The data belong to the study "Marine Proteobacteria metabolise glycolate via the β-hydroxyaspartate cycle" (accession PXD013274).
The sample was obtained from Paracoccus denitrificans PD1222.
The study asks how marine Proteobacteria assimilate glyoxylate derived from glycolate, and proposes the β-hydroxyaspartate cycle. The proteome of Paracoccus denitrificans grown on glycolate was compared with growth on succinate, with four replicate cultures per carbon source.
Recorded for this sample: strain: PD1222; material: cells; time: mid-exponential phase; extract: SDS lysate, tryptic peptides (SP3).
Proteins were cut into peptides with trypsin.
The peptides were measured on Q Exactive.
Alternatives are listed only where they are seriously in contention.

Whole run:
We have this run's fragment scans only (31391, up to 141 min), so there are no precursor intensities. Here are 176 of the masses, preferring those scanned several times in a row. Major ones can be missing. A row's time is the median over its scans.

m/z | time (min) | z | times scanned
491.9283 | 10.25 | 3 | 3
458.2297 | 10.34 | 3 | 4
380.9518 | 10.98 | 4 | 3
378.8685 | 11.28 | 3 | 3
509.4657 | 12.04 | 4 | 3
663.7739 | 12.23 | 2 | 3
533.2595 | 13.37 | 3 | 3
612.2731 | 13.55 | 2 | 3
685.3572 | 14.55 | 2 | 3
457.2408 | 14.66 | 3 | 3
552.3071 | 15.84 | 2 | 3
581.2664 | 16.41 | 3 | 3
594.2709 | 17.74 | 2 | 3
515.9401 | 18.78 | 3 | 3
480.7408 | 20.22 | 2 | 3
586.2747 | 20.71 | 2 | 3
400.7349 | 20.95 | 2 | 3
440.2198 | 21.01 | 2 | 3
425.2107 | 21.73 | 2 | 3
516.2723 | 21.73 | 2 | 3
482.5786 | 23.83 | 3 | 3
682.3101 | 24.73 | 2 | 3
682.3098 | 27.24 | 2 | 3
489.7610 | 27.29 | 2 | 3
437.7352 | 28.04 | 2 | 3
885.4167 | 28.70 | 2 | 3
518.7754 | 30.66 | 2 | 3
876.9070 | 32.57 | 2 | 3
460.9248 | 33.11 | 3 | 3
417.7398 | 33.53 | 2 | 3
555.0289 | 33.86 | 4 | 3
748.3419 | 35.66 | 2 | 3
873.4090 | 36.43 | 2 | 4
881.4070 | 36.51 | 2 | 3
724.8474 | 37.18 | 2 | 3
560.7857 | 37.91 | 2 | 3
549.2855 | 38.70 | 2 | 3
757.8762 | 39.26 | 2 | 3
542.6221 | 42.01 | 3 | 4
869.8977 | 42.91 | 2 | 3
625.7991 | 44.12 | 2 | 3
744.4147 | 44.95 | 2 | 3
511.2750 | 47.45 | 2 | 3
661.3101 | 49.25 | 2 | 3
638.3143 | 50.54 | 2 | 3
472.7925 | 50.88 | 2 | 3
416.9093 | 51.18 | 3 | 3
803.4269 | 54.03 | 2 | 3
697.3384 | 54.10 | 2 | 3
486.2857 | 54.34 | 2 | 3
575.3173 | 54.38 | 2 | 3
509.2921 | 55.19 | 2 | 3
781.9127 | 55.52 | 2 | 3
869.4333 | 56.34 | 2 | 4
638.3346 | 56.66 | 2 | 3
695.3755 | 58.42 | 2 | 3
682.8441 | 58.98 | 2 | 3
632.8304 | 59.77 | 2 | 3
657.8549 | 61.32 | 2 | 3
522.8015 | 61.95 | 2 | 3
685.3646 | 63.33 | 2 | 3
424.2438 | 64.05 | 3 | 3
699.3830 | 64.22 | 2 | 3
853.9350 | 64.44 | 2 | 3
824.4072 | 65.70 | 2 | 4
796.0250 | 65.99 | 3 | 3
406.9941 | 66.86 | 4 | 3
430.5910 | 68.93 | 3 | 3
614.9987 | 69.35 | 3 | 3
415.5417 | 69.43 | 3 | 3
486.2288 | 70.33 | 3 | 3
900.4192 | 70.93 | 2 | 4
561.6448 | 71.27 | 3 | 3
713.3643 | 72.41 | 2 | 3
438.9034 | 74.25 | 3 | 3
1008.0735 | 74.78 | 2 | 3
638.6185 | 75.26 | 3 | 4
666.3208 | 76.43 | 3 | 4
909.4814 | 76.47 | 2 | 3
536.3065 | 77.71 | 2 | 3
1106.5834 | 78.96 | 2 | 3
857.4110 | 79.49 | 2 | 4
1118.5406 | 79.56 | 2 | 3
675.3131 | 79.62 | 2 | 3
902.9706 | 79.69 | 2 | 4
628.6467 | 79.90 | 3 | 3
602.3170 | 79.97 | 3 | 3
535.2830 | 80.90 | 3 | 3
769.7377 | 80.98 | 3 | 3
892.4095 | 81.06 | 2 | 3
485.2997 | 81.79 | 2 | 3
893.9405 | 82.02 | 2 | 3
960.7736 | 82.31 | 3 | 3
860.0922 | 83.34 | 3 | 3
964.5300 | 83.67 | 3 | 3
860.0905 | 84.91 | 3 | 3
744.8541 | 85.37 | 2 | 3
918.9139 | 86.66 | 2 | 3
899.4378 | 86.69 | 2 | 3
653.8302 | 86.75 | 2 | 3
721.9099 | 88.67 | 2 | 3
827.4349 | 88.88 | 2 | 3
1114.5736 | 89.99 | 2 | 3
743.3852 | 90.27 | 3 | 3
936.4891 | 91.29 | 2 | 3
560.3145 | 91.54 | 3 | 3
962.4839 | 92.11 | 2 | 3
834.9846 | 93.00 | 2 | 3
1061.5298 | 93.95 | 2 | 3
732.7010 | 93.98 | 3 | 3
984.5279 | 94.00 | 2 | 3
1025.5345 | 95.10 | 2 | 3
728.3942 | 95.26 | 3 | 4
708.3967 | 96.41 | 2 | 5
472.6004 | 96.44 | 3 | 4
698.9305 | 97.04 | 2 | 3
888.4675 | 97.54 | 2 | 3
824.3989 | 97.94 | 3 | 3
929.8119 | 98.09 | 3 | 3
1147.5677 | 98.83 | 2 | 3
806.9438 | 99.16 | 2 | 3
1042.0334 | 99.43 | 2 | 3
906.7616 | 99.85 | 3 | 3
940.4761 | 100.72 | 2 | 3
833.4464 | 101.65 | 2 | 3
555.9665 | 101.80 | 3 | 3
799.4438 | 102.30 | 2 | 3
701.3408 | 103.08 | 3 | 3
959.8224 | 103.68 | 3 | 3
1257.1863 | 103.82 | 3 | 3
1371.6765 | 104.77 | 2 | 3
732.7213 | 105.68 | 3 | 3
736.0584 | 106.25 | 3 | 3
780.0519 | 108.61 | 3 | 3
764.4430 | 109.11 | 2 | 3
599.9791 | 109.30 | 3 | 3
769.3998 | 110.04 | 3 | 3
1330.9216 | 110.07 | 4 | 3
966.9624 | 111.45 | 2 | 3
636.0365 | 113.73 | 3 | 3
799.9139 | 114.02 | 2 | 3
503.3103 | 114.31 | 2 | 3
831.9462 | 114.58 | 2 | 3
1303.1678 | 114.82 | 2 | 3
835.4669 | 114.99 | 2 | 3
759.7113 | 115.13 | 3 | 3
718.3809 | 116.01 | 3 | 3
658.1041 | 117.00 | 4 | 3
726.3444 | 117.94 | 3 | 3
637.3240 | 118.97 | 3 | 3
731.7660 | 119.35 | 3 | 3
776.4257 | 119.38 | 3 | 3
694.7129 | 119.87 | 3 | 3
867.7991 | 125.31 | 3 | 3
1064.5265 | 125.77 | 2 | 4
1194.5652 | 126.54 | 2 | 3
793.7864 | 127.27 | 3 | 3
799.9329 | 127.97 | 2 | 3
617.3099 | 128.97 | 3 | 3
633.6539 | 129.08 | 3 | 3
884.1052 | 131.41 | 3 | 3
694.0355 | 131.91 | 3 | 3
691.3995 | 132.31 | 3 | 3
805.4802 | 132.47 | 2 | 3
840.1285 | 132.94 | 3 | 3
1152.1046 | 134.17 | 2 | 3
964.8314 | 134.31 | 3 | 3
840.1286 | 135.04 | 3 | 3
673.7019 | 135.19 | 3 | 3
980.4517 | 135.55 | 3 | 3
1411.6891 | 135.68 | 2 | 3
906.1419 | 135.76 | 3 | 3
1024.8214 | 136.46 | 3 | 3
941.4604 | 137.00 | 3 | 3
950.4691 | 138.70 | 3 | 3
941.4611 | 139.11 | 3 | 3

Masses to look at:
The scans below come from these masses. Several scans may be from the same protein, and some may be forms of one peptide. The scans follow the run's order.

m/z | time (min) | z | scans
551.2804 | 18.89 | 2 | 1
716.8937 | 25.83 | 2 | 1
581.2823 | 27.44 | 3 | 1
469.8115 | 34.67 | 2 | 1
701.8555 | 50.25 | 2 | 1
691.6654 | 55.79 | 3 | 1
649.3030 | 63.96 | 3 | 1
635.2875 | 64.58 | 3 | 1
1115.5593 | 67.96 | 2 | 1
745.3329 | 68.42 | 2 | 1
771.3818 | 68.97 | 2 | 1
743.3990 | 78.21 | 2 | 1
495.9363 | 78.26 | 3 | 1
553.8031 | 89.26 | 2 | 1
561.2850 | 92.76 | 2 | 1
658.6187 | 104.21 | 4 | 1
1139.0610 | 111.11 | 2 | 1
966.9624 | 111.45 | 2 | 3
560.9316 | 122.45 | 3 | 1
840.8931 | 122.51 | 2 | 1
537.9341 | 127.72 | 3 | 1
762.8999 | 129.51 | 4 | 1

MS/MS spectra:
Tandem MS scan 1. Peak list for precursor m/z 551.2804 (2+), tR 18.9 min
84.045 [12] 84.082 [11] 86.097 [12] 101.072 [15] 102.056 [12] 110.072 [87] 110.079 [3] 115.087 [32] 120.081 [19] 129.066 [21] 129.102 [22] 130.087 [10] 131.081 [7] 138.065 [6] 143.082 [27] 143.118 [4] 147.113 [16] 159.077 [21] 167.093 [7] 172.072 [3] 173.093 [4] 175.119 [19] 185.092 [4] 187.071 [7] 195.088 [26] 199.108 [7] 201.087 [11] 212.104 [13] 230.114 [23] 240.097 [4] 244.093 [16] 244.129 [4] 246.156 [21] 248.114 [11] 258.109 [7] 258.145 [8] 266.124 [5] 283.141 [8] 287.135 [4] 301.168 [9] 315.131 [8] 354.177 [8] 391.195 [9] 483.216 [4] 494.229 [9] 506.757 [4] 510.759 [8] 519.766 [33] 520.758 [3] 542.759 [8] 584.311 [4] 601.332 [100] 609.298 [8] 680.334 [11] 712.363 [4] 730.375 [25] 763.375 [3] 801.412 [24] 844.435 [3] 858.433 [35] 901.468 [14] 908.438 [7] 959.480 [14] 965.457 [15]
Explained peaks:
imm E-H2O 84.045
imm L/I 86.097
imm E 102.056
a2 115.087
b2 143.082
y1 175.119
int ATG-H2O 212.104
int ATG 230.114
int GAE-H2O 240.097
b3 244.129
int GAE 258.109
b4-H2O 283.141
y2-NH3 287.135
y5²⁺ 301.168
b5-H2O 354.177
y3 391.195
b6-H2O 483.216
y10-H2O²⁺ 506.757
y5-NH3 584.311
y5 601.332
y6-H2O 712.363
y6 730.375
y7 801.412
y8 858.433
y9 959.480
Peptide call: AATGAEPLSER
Confidence in the match: firm, 99%
Probably co-isolated: HGATLEAM[+15.9949]EK (2+), giving y1 147.113, b2 195.088, b3 266.124, y4 494.229, b6 609.298, b7 680.334, y8 908.438, y9 965.457

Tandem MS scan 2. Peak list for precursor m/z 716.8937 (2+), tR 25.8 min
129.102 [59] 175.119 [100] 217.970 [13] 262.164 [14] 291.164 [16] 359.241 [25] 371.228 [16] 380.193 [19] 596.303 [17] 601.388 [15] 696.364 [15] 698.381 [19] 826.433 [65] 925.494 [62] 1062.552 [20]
Explained peaks:
y1 175.119
y3 359.241
b3 371.228
int LEH 380.193
y10²⁺ 596.303
y7 826.433
y8 925.494
y9 1062.552
Peptide call: KLEHVSGWHIAR
Confidence in the match: firm, 99%

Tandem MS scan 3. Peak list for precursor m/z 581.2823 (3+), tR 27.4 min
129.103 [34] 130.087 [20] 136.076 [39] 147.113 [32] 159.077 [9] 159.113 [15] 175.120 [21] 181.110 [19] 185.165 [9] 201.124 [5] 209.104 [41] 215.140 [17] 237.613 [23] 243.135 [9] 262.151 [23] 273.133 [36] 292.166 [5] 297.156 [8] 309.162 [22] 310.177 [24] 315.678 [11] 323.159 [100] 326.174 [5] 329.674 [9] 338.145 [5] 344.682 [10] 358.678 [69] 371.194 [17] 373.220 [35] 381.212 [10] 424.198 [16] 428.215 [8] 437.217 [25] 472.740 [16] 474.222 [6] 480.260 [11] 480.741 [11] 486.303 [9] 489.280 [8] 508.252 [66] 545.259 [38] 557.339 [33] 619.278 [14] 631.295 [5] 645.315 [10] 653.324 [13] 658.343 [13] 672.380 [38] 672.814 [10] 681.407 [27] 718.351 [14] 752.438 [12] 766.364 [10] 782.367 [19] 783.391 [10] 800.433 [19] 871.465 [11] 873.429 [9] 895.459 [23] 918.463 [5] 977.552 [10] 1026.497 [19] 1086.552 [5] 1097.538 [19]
Explained peaks:
y1-H2O 129.103
y1-NH3 130.087
imm Y 136.076
y1 147.113
int GT 159.077
a2 181.110
b2 209.104
int LE-CO 215.140
int LE 243.135
y2-H2O 292.166
y2 310.177
b6²⁺ 323.159
b3 338.145
b7²⁺ 358.678
int AEVA 371.194
y3 381.212
b8²⁺ 424.198
b4 437.217
a5 480.260
b9²⁺ 480.741
b5 508.252
b10²⁺ 545.259
b6 645.315
y6 653.324
b13-NH3²⁺ 672.814
y7 782.367
y8 895.459
y9 1026.497
y10 1097.538
Peptide call: HAEVAHAMLENGTAYK
Confidence in the match: firm, 99%
Probably co-isolated: HGAHAAITNAQDALPTR (3+), giving y1 175.120, y3 373.220, b5 474.222, y4 486.303, y5 557.339, b7 658.343, y8 871.465, b9 873.429, y10 1086.552

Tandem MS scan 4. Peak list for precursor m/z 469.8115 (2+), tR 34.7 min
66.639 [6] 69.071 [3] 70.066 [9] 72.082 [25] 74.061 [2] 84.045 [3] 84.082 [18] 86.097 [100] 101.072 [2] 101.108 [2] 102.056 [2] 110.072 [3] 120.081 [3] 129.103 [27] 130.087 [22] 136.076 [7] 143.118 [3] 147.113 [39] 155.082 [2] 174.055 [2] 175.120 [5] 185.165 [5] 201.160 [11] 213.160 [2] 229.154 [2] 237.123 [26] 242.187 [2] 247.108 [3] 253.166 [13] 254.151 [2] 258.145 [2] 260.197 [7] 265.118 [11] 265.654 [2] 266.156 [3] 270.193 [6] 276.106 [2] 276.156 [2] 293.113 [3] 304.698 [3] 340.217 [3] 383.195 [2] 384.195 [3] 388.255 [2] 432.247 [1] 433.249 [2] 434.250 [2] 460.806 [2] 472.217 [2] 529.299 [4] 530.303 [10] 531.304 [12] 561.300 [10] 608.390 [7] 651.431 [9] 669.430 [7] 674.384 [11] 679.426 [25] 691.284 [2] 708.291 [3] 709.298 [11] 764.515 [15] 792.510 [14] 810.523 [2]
Explained peaks:
imm P 70.066
imm K-NH3 84.082
imm L/I 86.097
imm K 101.108
y1-H2O 129.103
y1-NH3 130.087
y1 147.113
y2-H2O 242.187
b2-NH3 253.166
y2 260.197
b2 270.193
b6²⁺ 304.698
b7²⁺ 340.217
y4 388.255
prec-H2O²⁺ 460.806
b6 608.390
a7 651.431
y7 669.430
b7 679.426
a8 764.515
b8 792.510
Peptide call: LRPALGALK
Confidence in the match: firm, 99%

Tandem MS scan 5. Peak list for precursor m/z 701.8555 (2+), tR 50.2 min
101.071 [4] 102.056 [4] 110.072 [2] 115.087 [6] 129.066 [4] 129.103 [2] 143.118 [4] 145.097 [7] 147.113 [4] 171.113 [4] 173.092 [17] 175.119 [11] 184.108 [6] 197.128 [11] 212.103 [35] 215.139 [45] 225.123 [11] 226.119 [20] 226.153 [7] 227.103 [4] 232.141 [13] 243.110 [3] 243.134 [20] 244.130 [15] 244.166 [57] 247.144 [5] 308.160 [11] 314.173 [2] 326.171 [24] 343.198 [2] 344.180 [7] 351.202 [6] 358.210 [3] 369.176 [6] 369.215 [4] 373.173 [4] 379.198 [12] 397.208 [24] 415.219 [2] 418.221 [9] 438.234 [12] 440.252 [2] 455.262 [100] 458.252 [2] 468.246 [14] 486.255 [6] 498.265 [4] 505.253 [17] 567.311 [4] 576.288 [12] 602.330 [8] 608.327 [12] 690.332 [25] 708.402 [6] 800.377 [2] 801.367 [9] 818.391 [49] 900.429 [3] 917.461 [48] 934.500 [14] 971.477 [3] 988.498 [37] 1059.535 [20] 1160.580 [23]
Explained peaks:
imm Q 101.071
a1 102.056
int AV-CO 143.118
int TA-CO 145.097
int AV 171.113
int TA 173.092
y1 175.119
a2 215.139
b2-H2O 225.123
int TAA-H2O 226.119
y2 232.141
int QN 243.110
b2 243.134
int TAA 244.130
b3-H2O 326.171
int TAAV 343.198
b3 344.180
b4-H2O 397.208
b4 415.219
y3 418.221
b5-H2O 468.246
b5 486.255
y4 505.253
b6-H2O 567.311
y5 576.288
y6 690.332
y7-H2O 800.377
y7-NH3 801.367
y7 818.391
y8-NH3 900.429
y8 917.461
y9-NH3 971.477
y9 988.498
y10 1059.535
y11 1160.580
Peptide call: ELTAAVQNASWGR
Confidence in the match: firm, 99%

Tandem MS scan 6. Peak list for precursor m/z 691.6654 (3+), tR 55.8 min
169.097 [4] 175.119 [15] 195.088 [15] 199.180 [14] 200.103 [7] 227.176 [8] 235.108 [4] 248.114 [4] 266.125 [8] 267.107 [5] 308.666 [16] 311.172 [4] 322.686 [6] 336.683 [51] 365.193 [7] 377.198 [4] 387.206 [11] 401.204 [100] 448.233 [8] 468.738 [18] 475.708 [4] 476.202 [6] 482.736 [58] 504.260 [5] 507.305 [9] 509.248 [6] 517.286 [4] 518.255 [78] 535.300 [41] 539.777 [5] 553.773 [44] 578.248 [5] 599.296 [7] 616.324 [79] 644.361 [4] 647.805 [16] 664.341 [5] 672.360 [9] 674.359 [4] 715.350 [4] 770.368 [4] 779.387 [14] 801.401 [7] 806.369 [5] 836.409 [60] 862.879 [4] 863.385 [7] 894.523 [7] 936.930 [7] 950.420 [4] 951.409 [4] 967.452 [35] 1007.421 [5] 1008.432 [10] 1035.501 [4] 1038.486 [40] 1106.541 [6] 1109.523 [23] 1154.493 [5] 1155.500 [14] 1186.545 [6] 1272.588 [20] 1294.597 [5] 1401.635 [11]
Explained peaks:
int PA 169.097
y1 175.119
b2 195.088
int YA 235.108
b3-H2O 248.114
b3 266.125
int HE 267.107
y6²⁺ 308.666
int PAAA 311.172
b7²⁺ 336.683
b4 365.193
y3 377.198
b8²⁺ 401.204
y4 448.233
b9²⁺ 482.736
a6 507.305
b10-H2O²⁺ 509.248
b6-H2O 517.286
b10²⁺ 518.255
b6 535.300
b11²⁺ 553.773
y6-NH3 599.296
y6 616.324
a7 644.361
b13²⁺ 647.805
b7 672.360
y7 779.387
b8 801.401
y8 836.409
y9-NH3 950.420
y9 967.452
b10 1035.501
y10 1038.486
b11 1106.541
y11 1109.523
y12 1272.588
b13 1294.597
y13 1401.635
Peptide call: HGAVGLHEYAAMGYPAAAMR
Confidence in the match: firm, 99%

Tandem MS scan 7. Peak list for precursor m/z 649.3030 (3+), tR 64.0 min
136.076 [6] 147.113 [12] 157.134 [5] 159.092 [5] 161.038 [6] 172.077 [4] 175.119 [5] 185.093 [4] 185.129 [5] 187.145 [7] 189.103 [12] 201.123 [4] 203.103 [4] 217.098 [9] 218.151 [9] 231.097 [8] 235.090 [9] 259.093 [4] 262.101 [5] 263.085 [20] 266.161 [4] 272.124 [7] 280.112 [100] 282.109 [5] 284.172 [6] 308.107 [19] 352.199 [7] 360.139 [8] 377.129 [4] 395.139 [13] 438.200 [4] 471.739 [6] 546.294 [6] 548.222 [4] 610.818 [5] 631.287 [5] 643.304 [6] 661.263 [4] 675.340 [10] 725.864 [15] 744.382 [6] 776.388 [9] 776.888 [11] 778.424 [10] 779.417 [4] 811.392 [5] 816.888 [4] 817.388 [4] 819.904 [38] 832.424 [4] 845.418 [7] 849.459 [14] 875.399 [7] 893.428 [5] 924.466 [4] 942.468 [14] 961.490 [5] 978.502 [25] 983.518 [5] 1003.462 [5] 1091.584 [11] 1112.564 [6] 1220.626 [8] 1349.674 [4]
Explained peaks:
y1 147.113
int TT-H2O 185.093
y2-NH3 201.123
int TT 203.103
y2 218.151
int TE 231.097
int EE 259.093
a2 280.112
b2 308.107
int TEE 360.139
b3-H2O 377.129
b3 395.139
y9²⁺ 546.294
y10²⁺ 610.818
prec-H2O³⁺ 643.304
y11²⁺ 675.340
y12²⁺ 725.864
y13²⁺ 776.388
y13²⁺ 13C 776.888
y6 778.424
y14-NH3²⁺ 811.392
y14²⁺ 819.904
y7 849.459
y8 978.502
y9 1091.584
y10 1220.626
y11 1349.674
Peptide call: C[+57.0215]FSTTEEIEAFREQAK
Confidence in the match: firm, 99%

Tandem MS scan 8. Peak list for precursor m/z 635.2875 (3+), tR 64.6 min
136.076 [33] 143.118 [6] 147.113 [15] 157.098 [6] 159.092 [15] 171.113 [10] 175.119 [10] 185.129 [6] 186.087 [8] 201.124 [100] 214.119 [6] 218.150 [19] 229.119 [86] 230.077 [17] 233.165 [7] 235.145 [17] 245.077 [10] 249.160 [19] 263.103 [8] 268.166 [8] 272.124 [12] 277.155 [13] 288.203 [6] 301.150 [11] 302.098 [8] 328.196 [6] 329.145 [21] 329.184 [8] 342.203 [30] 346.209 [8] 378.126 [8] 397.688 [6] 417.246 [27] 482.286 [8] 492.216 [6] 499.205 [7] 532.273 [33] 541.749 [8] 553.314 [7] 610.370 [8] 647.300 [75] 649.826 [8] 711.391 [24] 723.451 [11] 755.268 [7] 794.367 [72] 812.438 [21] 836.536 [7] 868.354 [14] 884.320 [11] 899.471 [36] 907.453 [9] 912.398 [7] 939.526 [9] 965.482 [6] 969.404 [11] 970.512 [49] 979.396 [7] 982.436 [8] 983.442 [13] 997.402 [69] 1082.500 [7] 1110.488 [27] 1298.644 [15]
Explained peaks:
a2 143.118
y1 147.113
imm W 159.092
b2 171.113
y2-NH3 201.124
y2 218.150
int DE 245.077
int FD 263.103
int DDA 302.098
y3-H2O 328.196
y3-NH3 329.184
y3 346.209
y7²⁺ 397.688
y4 417.246
b9²⁺ 499.205
y5 532.273
y6 647.300
y7 794.367
b8 868.354
y8 907.453
a9 969.404
b9-H2O 979.396
b9 997.402
b10 1110.488
Peptide call: LGWSHGDDELFDDAQAK
Confidence in the match: firm, 99%
Probably co-isolated: DLLYVDGGVASTGTAGHLR (3+), giving y1 175.119, b2 229.119, y2 288.203, b3 342.203, y4 482.286, y7 711.391, y8 812.438, y9 899.471, y10 970.512, y14 1298.644

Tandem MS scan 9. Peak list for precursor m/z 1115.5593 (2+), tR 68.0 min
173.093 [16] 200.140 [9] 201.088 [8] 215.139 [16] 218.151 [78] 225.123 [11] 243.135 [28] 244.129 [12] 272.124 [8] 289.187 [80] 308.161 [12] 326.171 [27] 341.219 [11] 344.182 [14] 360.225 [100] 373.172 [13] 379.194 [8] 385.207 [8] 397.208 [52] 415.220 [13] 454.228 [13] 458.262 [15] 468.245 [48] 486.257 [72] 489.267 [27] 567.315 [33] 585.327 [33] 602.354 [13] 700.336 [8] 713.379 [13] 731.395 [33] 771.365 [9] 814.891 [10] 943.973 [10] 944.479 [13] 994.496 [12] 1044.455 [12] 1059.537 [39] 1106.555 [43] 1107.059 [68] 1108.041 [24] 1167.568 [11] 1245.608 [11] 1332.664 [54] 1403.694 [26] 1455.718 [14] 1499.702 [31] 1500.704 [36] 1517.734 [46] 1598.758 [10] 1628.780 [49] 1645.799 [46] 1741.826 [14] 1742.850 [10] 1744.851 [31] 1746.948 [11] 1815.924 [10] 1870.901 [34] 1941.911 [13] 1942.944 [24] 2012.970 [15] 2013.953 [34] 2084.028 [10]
Against scan 5, the neutral mass is about 827.41 Da heavier. Recurring here: scan 5's b2, b3, b4 and b5. Shifted by that mass: scan 5's y2 to 1059.537 (y10 here), y3 to 1245.608 (y11 here), y4 to 1332.664 (y12 here), y5 to 1403.694 (y13 here), y6 to 1517.734 (y14 here).
Explained peaks:
int TA 173.093
y2-H2O 200.140
int EA 201.088
a2 215.139
y2 218.151
b2-H2O 225.123
b2 243.135
int TAA 244.129
int EAA 272.124
y3 289.187
b3-H2O 326.171
b3 344.182
y4 360.225
int LEAA 385.207
b4-H2O 397.208
b4 415.220
a5 458.262
b5-H2O 468.245
b5 486.257
y5 489.267
b6-H2O 567.315
b6 585.327
y6 602.354
b7 713.379
y7 731.395
b15²⁺ 814.891
y18²⁺ 943.973
y18²⁺ 13C 944.479
y19²⁺ 994.496
y10 1059.537
prec-H2O²⁺ 1106.555
prec-NH3²⁺ 1107.059
y11 1245.608
y12 1332.664
y13 1403.694
y14-NH3 1500.704
y14 1517.734
b15 1628.780
y15 1645.799
b16 1741.826
y16 1744.851
y17 1815.924
b17 1870.901
b18 1941.911
b19 2012.970
b20 2084.028
Peptide call: ELTAAVQNASWGRDELEAAAK
Confidence in the match: firm, 99%

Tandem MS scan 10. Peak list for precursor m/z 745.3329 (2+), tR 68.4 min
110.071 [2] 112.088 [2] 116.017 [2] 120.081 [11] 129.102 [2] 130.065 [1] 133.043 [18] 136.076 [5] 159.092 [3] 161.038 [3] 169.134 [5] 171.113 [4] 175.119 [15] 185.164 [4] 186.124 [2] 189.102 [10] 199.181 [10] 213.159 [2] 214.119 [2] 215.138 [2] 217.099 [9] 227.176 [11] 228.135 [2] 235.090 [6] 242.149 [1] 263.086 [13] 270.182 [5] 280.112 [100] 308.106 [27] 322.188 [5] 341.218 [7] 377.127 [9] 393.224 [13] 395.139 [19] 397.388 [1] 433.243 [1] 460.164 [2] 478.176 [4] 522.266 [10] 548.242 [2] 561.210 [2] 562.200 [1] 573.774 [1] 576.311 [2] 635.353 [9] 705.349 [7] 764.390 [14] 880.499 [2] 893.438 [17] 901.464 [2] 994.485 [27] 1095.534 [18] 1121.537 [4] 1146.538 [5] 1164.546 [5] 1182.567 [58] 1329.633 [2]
Relative to scan 7, the neutral mass is about 456.24 Da lighter. The peaks in common include that scan's b2 and b3. Moved by the same mass: that scan's y6 to 322.188 (y2 here), y7 to 393.224 (y3 here), y8 to 522.266 (y4 here), y9 to 635.353 (y5 here), y10 to 764.390 (y6 here).
Explained peaks:
imm R-NH3 112.088
imm F 120.081
a1 133.043
y1 175.119
a2 280.112
b2 308.106
y2 322.188
b3-H2O 377.127
y3 393.224
b3 395.139
b4-H2O 478.176
y4 522.266
y5 635.353
y6 764.390
y7 893.438
y8 994.485
y9 1095.534
y10-H2O 1164.546
y10 1182.567
y11 1329.633
Peptide call: C[+57.0215]FSTTEEIEAFR
Confidence in the match: firm, 99%

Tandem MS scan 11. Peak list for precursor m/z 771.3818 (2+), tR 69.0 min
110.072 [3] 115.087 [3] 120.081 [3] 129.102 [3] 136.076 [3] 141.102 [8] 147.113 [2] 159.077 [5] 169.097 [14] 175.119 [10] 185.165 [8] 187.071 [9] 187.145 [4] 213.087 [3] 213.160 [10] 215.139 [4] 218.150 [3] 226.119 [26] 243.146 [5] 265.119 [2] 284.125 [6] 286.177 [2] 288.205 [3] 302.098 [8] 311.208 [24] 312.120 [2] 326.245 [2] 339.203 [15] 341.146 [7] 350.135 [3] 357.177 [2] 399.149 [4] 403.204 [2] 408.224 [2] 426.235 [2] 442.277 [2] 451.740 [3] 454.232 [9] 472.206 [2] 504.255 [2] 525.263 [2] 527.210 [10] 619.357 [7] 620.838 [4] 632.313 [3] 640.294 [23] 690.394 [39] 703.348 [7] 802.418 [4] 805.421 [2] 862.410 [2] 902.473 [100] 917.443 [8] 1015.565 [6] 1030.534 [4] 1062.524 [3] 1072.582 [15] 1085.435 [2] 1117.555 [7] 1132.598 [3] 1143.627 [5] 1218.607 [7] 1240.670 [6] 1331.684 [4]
Explained peaks:
imm Y 136.076
int PA-CO 141.102
a2 159.077
int PA 169.097
y1 175.119
b2 187.071
int DP 213.087
int PAG 226.119
int ADP 284.125
y2 288.205
b3 302.098
int PAGL 339.203
int DPAG 341.146
b4 399.149
y8²⁺ 451.740
b6 527.210
y5 619.357
y12²⁺ 620.838
b7 640.294
y6 690.394
y7 805.421
y8 902.473
y9 1015.565
y10 1072.582
y11 1143.627
y12 1240.670
Peptide call: DADPAGLPDAPYAIR
Confidence in the match: firm, 99%

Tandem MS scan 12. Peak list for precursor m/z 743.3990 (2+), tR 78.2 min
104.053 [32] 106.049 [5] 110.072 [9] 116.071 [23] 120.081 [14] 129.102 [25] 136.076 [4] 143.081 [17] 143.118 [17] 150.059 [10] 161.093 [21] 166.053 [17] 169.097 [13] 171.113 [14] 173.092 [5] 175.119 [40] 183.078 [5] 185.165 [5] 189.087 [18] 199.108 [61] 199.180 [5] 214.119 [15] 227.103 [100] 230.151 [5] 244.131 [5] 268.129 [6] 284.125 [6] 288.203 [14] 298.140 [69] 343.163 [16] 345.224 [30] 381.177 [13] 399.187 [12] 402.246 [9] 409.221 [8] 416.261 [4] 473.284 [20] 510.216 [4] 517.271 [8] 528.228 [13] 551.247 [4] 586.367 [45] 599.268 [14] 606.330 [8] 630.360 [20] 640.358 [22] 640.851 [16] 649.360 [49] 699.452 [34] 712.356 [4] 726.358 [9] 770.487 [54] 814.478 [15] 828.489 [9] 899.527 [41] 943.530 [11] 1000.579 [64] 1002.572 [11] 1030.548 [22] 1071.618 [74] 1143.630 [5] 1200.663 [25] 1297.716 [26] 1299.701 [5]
Explained peaks:
int GL-CO 143.118
a2 161.093
int GL 171.113
int AT 173.092
y1 175.119
b2 189.087
int TP 199.108
int PE 227.103
b3-H2O 268.129
y2 288.203
int PEA 298.140
y3 345.224
int TPEA 399.187
y4 473.284
int PEATE 528.228
y5 586.367
int PEATEA 599.268
y12-H2O²⁺ 640.358
y12-NH3²⁺ 640.851
y12²⁺ 649.360
y6 699.452
y7 770.487
y8 899.527
y9 1000.579
y10 1071.618
y11 1200.663
y12 1297.716
Peptide call: STPEATEAILQGLR
Confidence in the match: firm, 99%

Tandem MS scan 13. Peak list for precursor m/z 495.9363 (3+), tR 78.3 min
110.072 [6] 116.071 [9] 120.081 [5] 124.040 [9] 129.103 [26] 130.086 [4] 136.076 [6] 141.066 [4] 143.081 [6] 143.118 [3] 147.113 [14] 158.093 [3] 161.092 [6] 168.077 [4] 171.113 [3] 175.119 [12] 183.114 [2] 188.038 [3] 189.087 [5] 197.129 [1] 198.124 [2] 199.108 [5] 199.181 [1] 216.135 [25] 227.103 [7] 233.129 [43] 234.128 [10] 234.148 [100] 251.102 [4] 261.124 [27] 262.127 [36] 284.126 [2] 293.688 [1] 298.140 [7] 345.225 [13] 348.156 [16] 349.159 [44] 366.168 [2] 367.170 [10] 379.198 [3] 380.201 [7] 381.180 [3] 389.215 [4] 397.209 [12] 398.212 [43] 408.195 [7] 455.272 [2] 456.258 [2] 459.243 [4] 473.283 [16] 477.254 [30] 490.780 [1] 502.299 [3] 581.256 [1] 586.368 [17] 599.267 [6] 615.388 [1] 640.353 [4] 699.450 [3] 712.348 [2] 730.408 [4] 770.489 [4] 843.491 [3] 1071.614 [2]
Same neutral mass as scan 12, in a different charge state and at about the same time. Shared peaks include scan 12's b2, y1, y3, y4, y5, y6, y7 and y10.
Explained peaks:
y1-NH3 158.093
a2 161.092
y1 175.119
b2 189.087
y5²⁺ 293.688
y3 345.225
y4-H2O 455.272
y4-NH3 456.258
y4 473.283
y5 586.368
y12-H2O²⁺ 640.353
y6 699.450
y7 770.489
y10 1071.614
Peptide call: STPEATEAILQGLR
Confidence in the match: good, 90%

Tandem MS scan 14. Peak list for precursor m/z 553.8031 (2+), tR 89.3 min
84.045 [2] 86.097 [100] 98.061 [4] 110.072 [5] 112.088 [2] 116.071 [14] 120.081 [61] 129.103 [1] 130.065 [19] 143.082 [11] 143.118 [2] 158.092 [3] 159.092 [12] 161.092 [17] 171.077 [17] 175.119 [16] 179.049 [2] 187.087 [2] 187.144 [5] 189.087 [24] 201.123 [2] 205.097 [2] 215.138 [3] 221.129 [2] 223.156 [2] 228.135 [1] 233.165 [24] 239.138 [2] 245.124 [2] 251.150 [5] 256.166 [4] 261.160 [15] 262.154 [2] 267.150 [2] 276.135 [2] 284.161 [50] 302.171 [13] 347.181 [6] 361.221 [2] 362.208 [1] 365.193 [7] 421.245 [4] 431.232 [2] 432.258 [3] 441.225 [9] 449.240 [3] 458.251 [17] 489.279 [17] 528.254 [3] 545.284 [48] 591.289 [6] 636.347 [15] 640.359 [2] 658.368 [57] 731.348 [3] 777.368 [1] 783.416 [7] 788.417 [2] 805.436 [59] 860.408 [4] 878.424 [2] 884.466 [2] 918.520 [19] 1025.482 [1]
Explained peaks:
imm L/I 86.097
imm R-NH3 112.088
imm F 120.081
y1-NH3 158.092
imm W 159.092
a2 161.092
b2-H2O 171.077
y1 175.119
int TL-CO 187.144
b2 189.087
int LS 201.123
int TL 215.138
int LF-CO 233.165
int LF 261.160
b3-H2O 284.161
b3 302.171
int TLF 362.208
a4 421.245
b4-H2O 431.232
y3-NH3 441.225
b4 449.240
y3 458.251
y4-NH3 528.254
y4 545.284
y5-H2O 640.359
y5 658.368
y6-NH3 788.417
y6 805.436
y7 918.520
Peptide call: STLFLSPWR
Confidence in the match: firm, 99%
Probably co-isolated: HLNPEWTFFGAVSR (3+), giving b2 251.150, y3 361.221, b3 365.193, y4 432.258, y5 489.279, b5 591.289, y6 636.347, b6 777.368, y7 783.416, y8 884.466, b8 1025.482

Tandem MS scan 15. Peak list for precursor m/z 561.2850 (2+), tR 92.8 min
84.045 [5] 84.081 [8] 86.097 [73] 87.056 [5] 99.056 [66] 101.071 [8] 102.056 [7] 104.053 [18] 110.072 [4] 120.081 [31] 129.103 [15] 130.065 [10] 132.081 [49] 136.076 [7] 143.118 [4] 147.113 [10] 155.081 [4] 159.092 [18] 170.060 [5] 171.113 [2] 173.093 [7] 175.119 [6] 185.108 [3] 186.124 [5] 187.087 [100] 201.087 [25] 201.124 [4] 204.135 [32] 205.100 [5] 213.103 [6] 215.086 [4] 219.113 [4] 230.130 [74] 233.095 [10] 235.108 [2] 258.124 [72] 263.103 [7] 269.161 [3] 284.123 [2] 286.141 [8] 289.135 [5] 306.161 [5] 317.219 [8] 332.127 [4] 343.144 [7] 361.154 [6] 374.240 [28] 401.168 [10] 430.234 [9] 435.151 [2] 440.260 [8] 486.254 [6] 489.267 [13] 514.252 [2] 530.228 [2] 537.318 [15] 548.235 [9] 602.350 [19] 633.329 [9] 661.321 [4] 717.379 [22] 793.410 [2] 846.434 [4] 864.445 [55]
Explained peaks:
imm K-NH3 84.081
imm L/I 86.097
imm F 120.081
y1-H2O 129.103
int GI-CO 143.118
y1 147.113
imm W 159.092
int GI 171.113
y2-H2O 186.124
y2 204.135
a2 230.130
int FD-CO 235.108
b2 258.124
int FD 263.103
int LDG 286.141
y3 317.219
y4 374.240
int DLDG 401.168
y5 489.267
y6 602.350
y7 717.379
y8-H2O 846.434
y8 864.445
Peptide call: AWFDLDGIGK
Confidence in the match: firm, 99%

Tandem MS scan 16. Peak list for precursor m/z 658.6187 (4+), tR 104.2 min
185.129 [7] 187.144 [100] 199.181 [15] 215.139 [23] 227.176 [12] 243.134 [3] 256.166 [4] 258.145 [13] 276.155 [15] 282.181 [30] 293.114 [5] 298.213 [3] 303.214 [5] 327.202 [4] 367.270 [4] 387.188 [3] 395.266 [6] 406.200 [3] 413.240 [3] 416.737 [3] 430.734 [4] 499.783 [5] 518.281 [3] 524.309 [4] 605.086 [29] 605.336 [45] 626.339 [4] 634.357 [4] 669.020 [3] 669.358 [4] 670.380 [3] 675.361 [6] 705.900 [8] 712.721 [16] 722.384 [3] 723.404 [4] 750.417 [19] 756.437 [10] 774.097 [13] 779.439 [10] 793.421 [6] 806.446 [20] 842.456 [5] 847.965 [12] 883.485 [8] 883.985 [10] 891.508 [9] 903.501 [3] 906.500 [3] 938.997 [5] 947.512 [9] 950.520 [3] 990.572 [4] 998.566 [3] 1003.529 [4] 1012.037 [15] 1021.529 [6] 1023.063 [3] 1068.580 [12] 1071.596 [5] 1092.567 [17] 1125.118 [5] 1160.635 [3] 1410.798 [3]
Explained peaks:
int AL 185.129
a2 187.144
int LL-CO 199.181
b2 215.139
int LL 227.176
int LE 243.134
y2-H2O 258.145
y2 276.155
int LPA 282.181
int ALL 298.213
y3-H2O 387.188
int LPAL 395.266
int ALID 413.240
y8²⁺ 499.783
y4 518.281
int PALLE 524.309
y21⁴⁺ 605.086
y21⁴⁺ 13C 605.336
y11²⁺ 670.380
y12²⁺ 705.900
y18³⁺ 712.721
y19³⁺ 750.417
y20³⁺ 774.097
y13²⁺ 779.439
y21³⁺ 806.446
y7 842.456
y14²⁺ 847.965
y15²⁺ 883.485
y15²⁺ 13C 883.985
y16-NH3²⁺ 938.997
y16²⁺ 947.512
y8 998.566
y17-NH3²⁺ 1003.529
y17²⁺ 1012.037
y18²⁺ 1068.580
y19²⁺ 1125.118
y20²⁺ 1160.635
y12 1410.798
Peptide call: TLPALLEQAHFALIDRPVQIEEK
Confidence in the match: firm, 99%

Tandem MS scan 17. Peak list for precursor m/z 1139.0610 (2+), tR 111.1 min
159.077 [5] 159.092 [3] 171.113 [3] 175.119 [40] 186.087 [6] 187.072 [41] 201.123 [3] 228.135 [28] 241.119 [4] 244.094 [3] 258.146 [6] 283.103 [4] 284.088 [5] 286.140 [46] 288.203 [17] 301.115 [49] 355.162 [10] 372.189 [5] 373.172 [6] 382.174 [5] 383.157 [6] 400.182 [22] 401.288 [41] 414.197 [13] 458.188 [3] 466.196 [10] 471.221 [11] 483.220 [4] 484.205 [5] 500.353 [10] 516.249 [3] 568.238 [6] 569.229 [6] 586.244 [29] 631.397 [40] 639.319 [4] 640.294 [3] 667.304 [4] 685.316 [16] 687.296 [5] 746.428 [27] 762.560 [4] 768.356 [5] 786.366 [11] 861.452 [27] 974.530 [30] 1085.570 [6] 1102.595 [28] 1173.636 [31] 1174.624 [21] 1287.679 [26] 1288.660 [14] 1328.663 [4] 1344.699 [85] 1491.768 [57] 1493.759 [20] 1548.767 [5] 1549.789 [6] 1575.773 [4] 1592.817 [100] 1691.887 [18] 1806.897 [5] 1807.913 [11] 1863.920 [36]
Explained peaks:
a2 159.077
int AV 171.113
y1 175.119
int QG 186.087
b2 187.072
int VT 201.123
int VQ 228.135
a3 258.146
b3 286.140
y2 288.203
int QGD 301.115
int GDVT 373.172
int VQGD 400.182
y3 401.288
b4 414.197
b5 471.221
y4 500.353
b6-H2O 568.238
b6-NH3 569.229
b6 586.244
y5 631.397
b7-H2O 667.304
b7 685.316
y6 746.428
b8-H2O 768.356
b8 786.366
y7 861.452
y8 974.530
y9-NH3 1085.570
y9 1102.595
y10 1173.636
y11 1287.679
y12 1344.699
y13 1491.768
y14-NH3 1575.773
y14 1592.817
y15 1691.887
y16 1806.897
y17 1863.920
Peptide call: DAVQGDVTFGNAQLDDMVLLR
Confidence in the match: firm, 99%

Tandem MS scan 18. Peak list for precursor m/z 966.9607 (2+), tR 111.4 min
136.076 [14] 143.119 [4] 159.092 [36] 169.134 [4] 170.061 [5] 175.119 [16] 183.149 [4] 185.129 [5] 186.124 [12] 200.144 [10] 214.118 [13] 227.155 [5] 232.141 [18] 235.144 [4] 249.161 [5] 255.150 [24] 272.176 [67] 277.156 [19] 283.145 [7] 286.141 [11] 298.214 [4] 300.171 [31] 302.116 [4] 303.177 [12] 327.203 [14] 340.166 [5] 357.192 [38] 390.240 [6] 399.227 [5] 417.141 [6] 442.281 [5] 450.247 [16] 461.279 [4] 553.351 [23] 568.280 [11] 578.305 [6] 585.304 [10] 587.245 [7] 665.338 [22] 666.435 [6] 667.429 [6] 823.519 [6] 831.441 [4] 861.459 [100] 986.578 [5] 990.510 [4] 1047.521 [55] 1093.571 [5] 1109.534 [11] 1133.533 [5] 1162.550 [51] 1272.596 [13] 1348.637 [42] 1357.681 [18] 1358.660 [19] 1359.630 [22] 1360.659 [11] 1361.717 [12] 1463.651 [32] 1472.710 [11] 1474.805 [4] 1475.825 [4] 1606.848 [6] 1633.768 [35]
Explained peaks:
imm W 159.092
y1 175.119
y2 232.141
a2 272.176
int GLD 286.141
b2 300.171
int DW 302.116
y3 303.177
b3 357.192
int LGLD 399.227
int DWD 417.141
y4 450.247
y5 578.305
b5 585.304
y6 665.338
y8 861.459
y9 990.510
y10 1047.521
y11 1162.550
y12 1348.637
y13 1463.651
y15 1633.768
Peptide call: WLGLDWDGEPVSQFAGR
Confidence in the match: good, 90%

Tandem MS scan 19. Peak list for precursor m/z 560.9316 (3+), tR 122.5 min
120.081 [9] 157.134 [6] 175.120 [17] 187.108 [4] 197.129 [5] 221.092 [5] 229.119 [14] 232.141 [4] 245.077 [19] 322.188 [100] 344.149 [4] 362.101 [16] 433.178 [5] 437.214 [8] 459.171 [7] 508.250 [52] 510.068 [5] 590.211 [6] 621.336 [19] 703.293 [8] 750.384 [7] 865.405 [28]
Explained peaks:
imm F 120.081
y1 175.120
int VE 229.119
int DE 245.077
y2 322.188
b3 362.101
y3 437.214
int DDVE 459.171
y4 508.250
b5 590.211
y5 621.336
b6 703.293
y6 750.384
y7 865.405
Peptide call: MDDVELLDEIADFR
Confidence in the match: firm, 99%

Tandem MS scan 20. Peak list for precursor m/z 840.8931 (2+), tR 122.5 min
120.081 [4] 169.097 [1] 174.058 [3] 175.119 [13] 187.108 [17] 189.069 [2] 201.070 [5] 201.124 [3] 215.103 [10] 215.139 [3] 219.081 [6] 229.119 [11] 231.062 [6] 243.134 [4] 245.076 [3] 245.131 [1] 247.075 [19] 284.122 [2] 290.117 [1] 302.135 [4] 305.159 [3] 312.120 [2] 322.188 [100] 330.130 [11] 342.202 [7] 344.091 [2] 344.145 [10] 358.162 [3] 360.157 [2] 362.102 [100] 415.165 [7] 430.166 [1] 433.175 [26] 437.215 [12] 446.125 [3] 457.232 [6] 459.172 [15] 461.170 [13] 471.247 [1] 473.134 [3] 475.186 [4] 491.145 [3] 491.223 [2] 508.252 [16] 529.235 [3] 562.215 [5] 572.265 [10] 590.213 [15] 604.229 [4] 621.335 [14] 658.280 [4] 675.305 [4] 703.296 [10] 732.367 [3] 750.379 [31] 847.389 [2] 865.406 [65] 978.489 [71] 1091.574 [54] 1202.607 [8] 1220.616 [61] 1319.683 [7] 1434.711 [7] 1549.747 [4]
The same neutral mass as scan 19, at another charge and at about the same time. Shared peaks include scan 19's b6, y1, y2, y3, y4, y5, y6 and y7.
Explained peaks:
imm F 120.081
y1 175.119
int DV-CO 187.108
int VE-CO 201.124
int DV 215.103
int EL-CO 215.139
a2 219.081
int VE 229.119
int DD 231.062
int EL 243.134
int DE 245.076
b2 247.075
y2-NH3 305.159
y2 322.188
int DDV 330.130
int VEL 342.202
b3-H2O 344.091
int DVE 344.145
int LDE 358.162
b3 362.102
a4 433.175
y3 437.215
int DVEL 457.232
int DDVE 459.172
b4 461.170
int ELLD 471.247
y4-NH3 491.223
y4 508.252
a5 562.215
b5 590.213
y5 621.335
a6 675.305
b6 703.296
y6-H2O 732.367
y6 750.379
y7-H2O 847.389
y7 865.406
y8 978.489
y9 1091.574
y10-H2O 1202.607
y10 1220.616
y11 1319.683
y12 1434.711
y13 1549.747
Peptide call: MDDVELLDEIADFR
Confidence in the match: firm, 99%

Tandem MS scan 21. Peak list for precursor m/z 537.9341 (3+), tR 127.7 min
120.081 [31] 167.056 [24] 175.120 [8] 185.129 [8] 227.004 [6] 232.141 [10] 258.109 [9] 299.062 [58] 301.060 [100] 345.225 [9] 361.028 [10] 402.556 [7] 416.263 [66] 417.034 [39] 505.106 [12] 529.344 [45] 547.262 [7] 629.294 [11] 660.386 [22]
Explained peaks:
imm F 120.081
y1 175.120
int LA 185.129
y2 232.141
b3-H2O 258.109
y3 345.225
y4 416.263
y5 529.344
y6 660.386
Peptide call: SSTPSVFDMMLALGR
Confidence in the match: good, 90%

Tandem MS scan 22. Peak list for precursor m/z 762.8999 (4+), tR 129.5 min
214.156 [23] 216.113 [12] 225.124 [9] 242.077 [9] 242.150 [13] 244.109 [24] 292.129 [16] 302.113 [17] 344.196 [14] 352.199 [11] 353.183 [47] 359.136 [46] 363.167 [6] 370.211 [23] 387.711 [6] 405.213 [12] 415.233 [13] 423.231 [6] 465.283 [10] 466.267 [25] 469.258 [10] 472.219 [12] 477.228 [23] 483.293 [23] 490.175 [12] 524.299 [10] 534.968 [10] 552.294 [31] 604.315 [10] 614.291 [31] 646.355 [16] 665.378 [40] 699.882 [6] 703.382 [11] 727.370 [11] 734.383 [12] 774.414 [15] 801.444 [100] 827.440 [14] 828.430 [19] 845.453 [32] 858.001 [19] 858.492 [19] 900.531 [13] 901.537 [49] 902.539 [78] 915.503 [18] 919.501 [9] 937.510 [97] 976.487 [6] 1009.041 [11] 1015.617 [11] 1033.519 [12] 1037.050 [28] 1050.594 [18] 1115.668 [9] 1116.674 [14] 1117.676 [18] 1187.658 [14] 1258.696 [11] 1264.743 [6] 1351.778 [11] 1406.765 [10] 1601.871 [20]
Explained peaks:
a2 214.156
int GW-CO 216.113
b2-NH3 225.124
b2 242.150
int GW 244.109
int YQ 292.129
int WD 302.113
int PVF 344.196
b3-H2O 352.199
b3-NH3 353.183
int GWD 359.136
int YQA 363.167
b3 370.211
int QIY 405.213
int PVFA 415.233
b4-H2O 465.283
b4-NH3 466.267
y9²⁺ 469.258
int GWDI 472.219
y5 477.228
b4 483.293
int MGWD 490.175
int PVFAH 552.294
y6 614.291
b5 646.355
int PVFAHI 665.378
y13²⁺ 703.382
y7 727.370
b6 774.414
y15²⁺ 801.444
b7-H2O 827.440
b7-NH3 828.430
b7 845.453
y17²⁺ 915.503
y9-H2O 919.501
y9 937.510
b8 976.487
b9 1033.519
y19²⁺ 1037.050
y10 1050.594
y11 1187.658
y12 1258.696
y15 1601.871
Peptide call: QIQIYQAMGWDIPVFAHIPLIHGTDGK
Confidence in the match: firm, 99%

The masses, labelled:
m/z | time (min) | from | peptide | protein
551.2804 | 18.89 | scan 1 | AATGAEPLSER | gltX2
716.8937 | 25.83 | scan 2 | KLEHVSGWHIAR | gltX2
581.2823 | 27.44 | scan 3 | HAEVAHAMLENGTAYK | gltX2
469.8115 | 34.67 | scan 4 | LRPALGALK | gltX2
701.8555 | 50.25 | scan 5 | ELTAAVQNASWGR | gltX2
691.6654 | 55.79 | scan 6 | HGAVGLHEYAAMGYPAAAMR | gltX2
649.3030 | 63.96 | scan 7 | C[+57.0215]FSTTEEIEAFREQAK | gltX2
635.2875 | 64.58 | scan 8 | LGWSHGDDELFDDAQAK | gltX2
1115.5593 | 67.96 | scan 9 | ELTAAVQNASWGRDELEAAAK | gltX2
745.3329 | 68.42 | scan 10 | C[+57.0215]FSTTEEIEAFR | gltX2
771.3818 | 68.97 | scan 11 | DADPAGLPDAPYAIR | gltX2
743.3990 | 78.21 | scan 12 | STPEATEAILQGLR | gltX2
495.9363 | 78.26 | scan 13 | STPEATEAILQGLR | gltX2
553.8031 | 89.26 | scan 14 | STLFLSPWR | gltX2
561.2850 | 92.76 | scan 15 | AWFDLDGIGK | gltX2
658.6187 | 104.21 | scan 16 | TLPALLEQAHFALIDRPVQIEEK | gltX2
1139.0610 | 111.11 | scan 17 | DAVQGDVTFGNAQLDDMVLLR | gltX2
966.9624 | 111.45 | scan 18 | WLGLDWDGEPVSQFAGR | gltX2
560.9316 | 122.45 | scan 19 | MDDVELLDEIADFR | gltX2
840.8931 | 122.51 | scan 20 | MDDVELLDEIADFR | gltX2
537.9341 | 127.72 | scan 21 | SSTPSVFDMMLALGR | gltX2
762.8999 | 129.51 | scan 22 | QIQIYQAMGWDIPVFAHIPLIHGTDGK | gltX2

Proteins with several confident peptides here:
- Scans 1, 2, 3, 4, 5, 6, 7, 8, 9, 10, 11, 12, 13, 14, 15, 16, 17, 18, 19, 20, 21 and 22: 20 peptides of Glutamate--tRNA ligase 2 (gltX2, A1B8E0). These scans cover residues 53-83, 86-117, 122-145, 158-178, 214-240, 246-265, 271-297, 306-342, 347-355, 360-382, 397-417 and 442-456 of its 468 residues.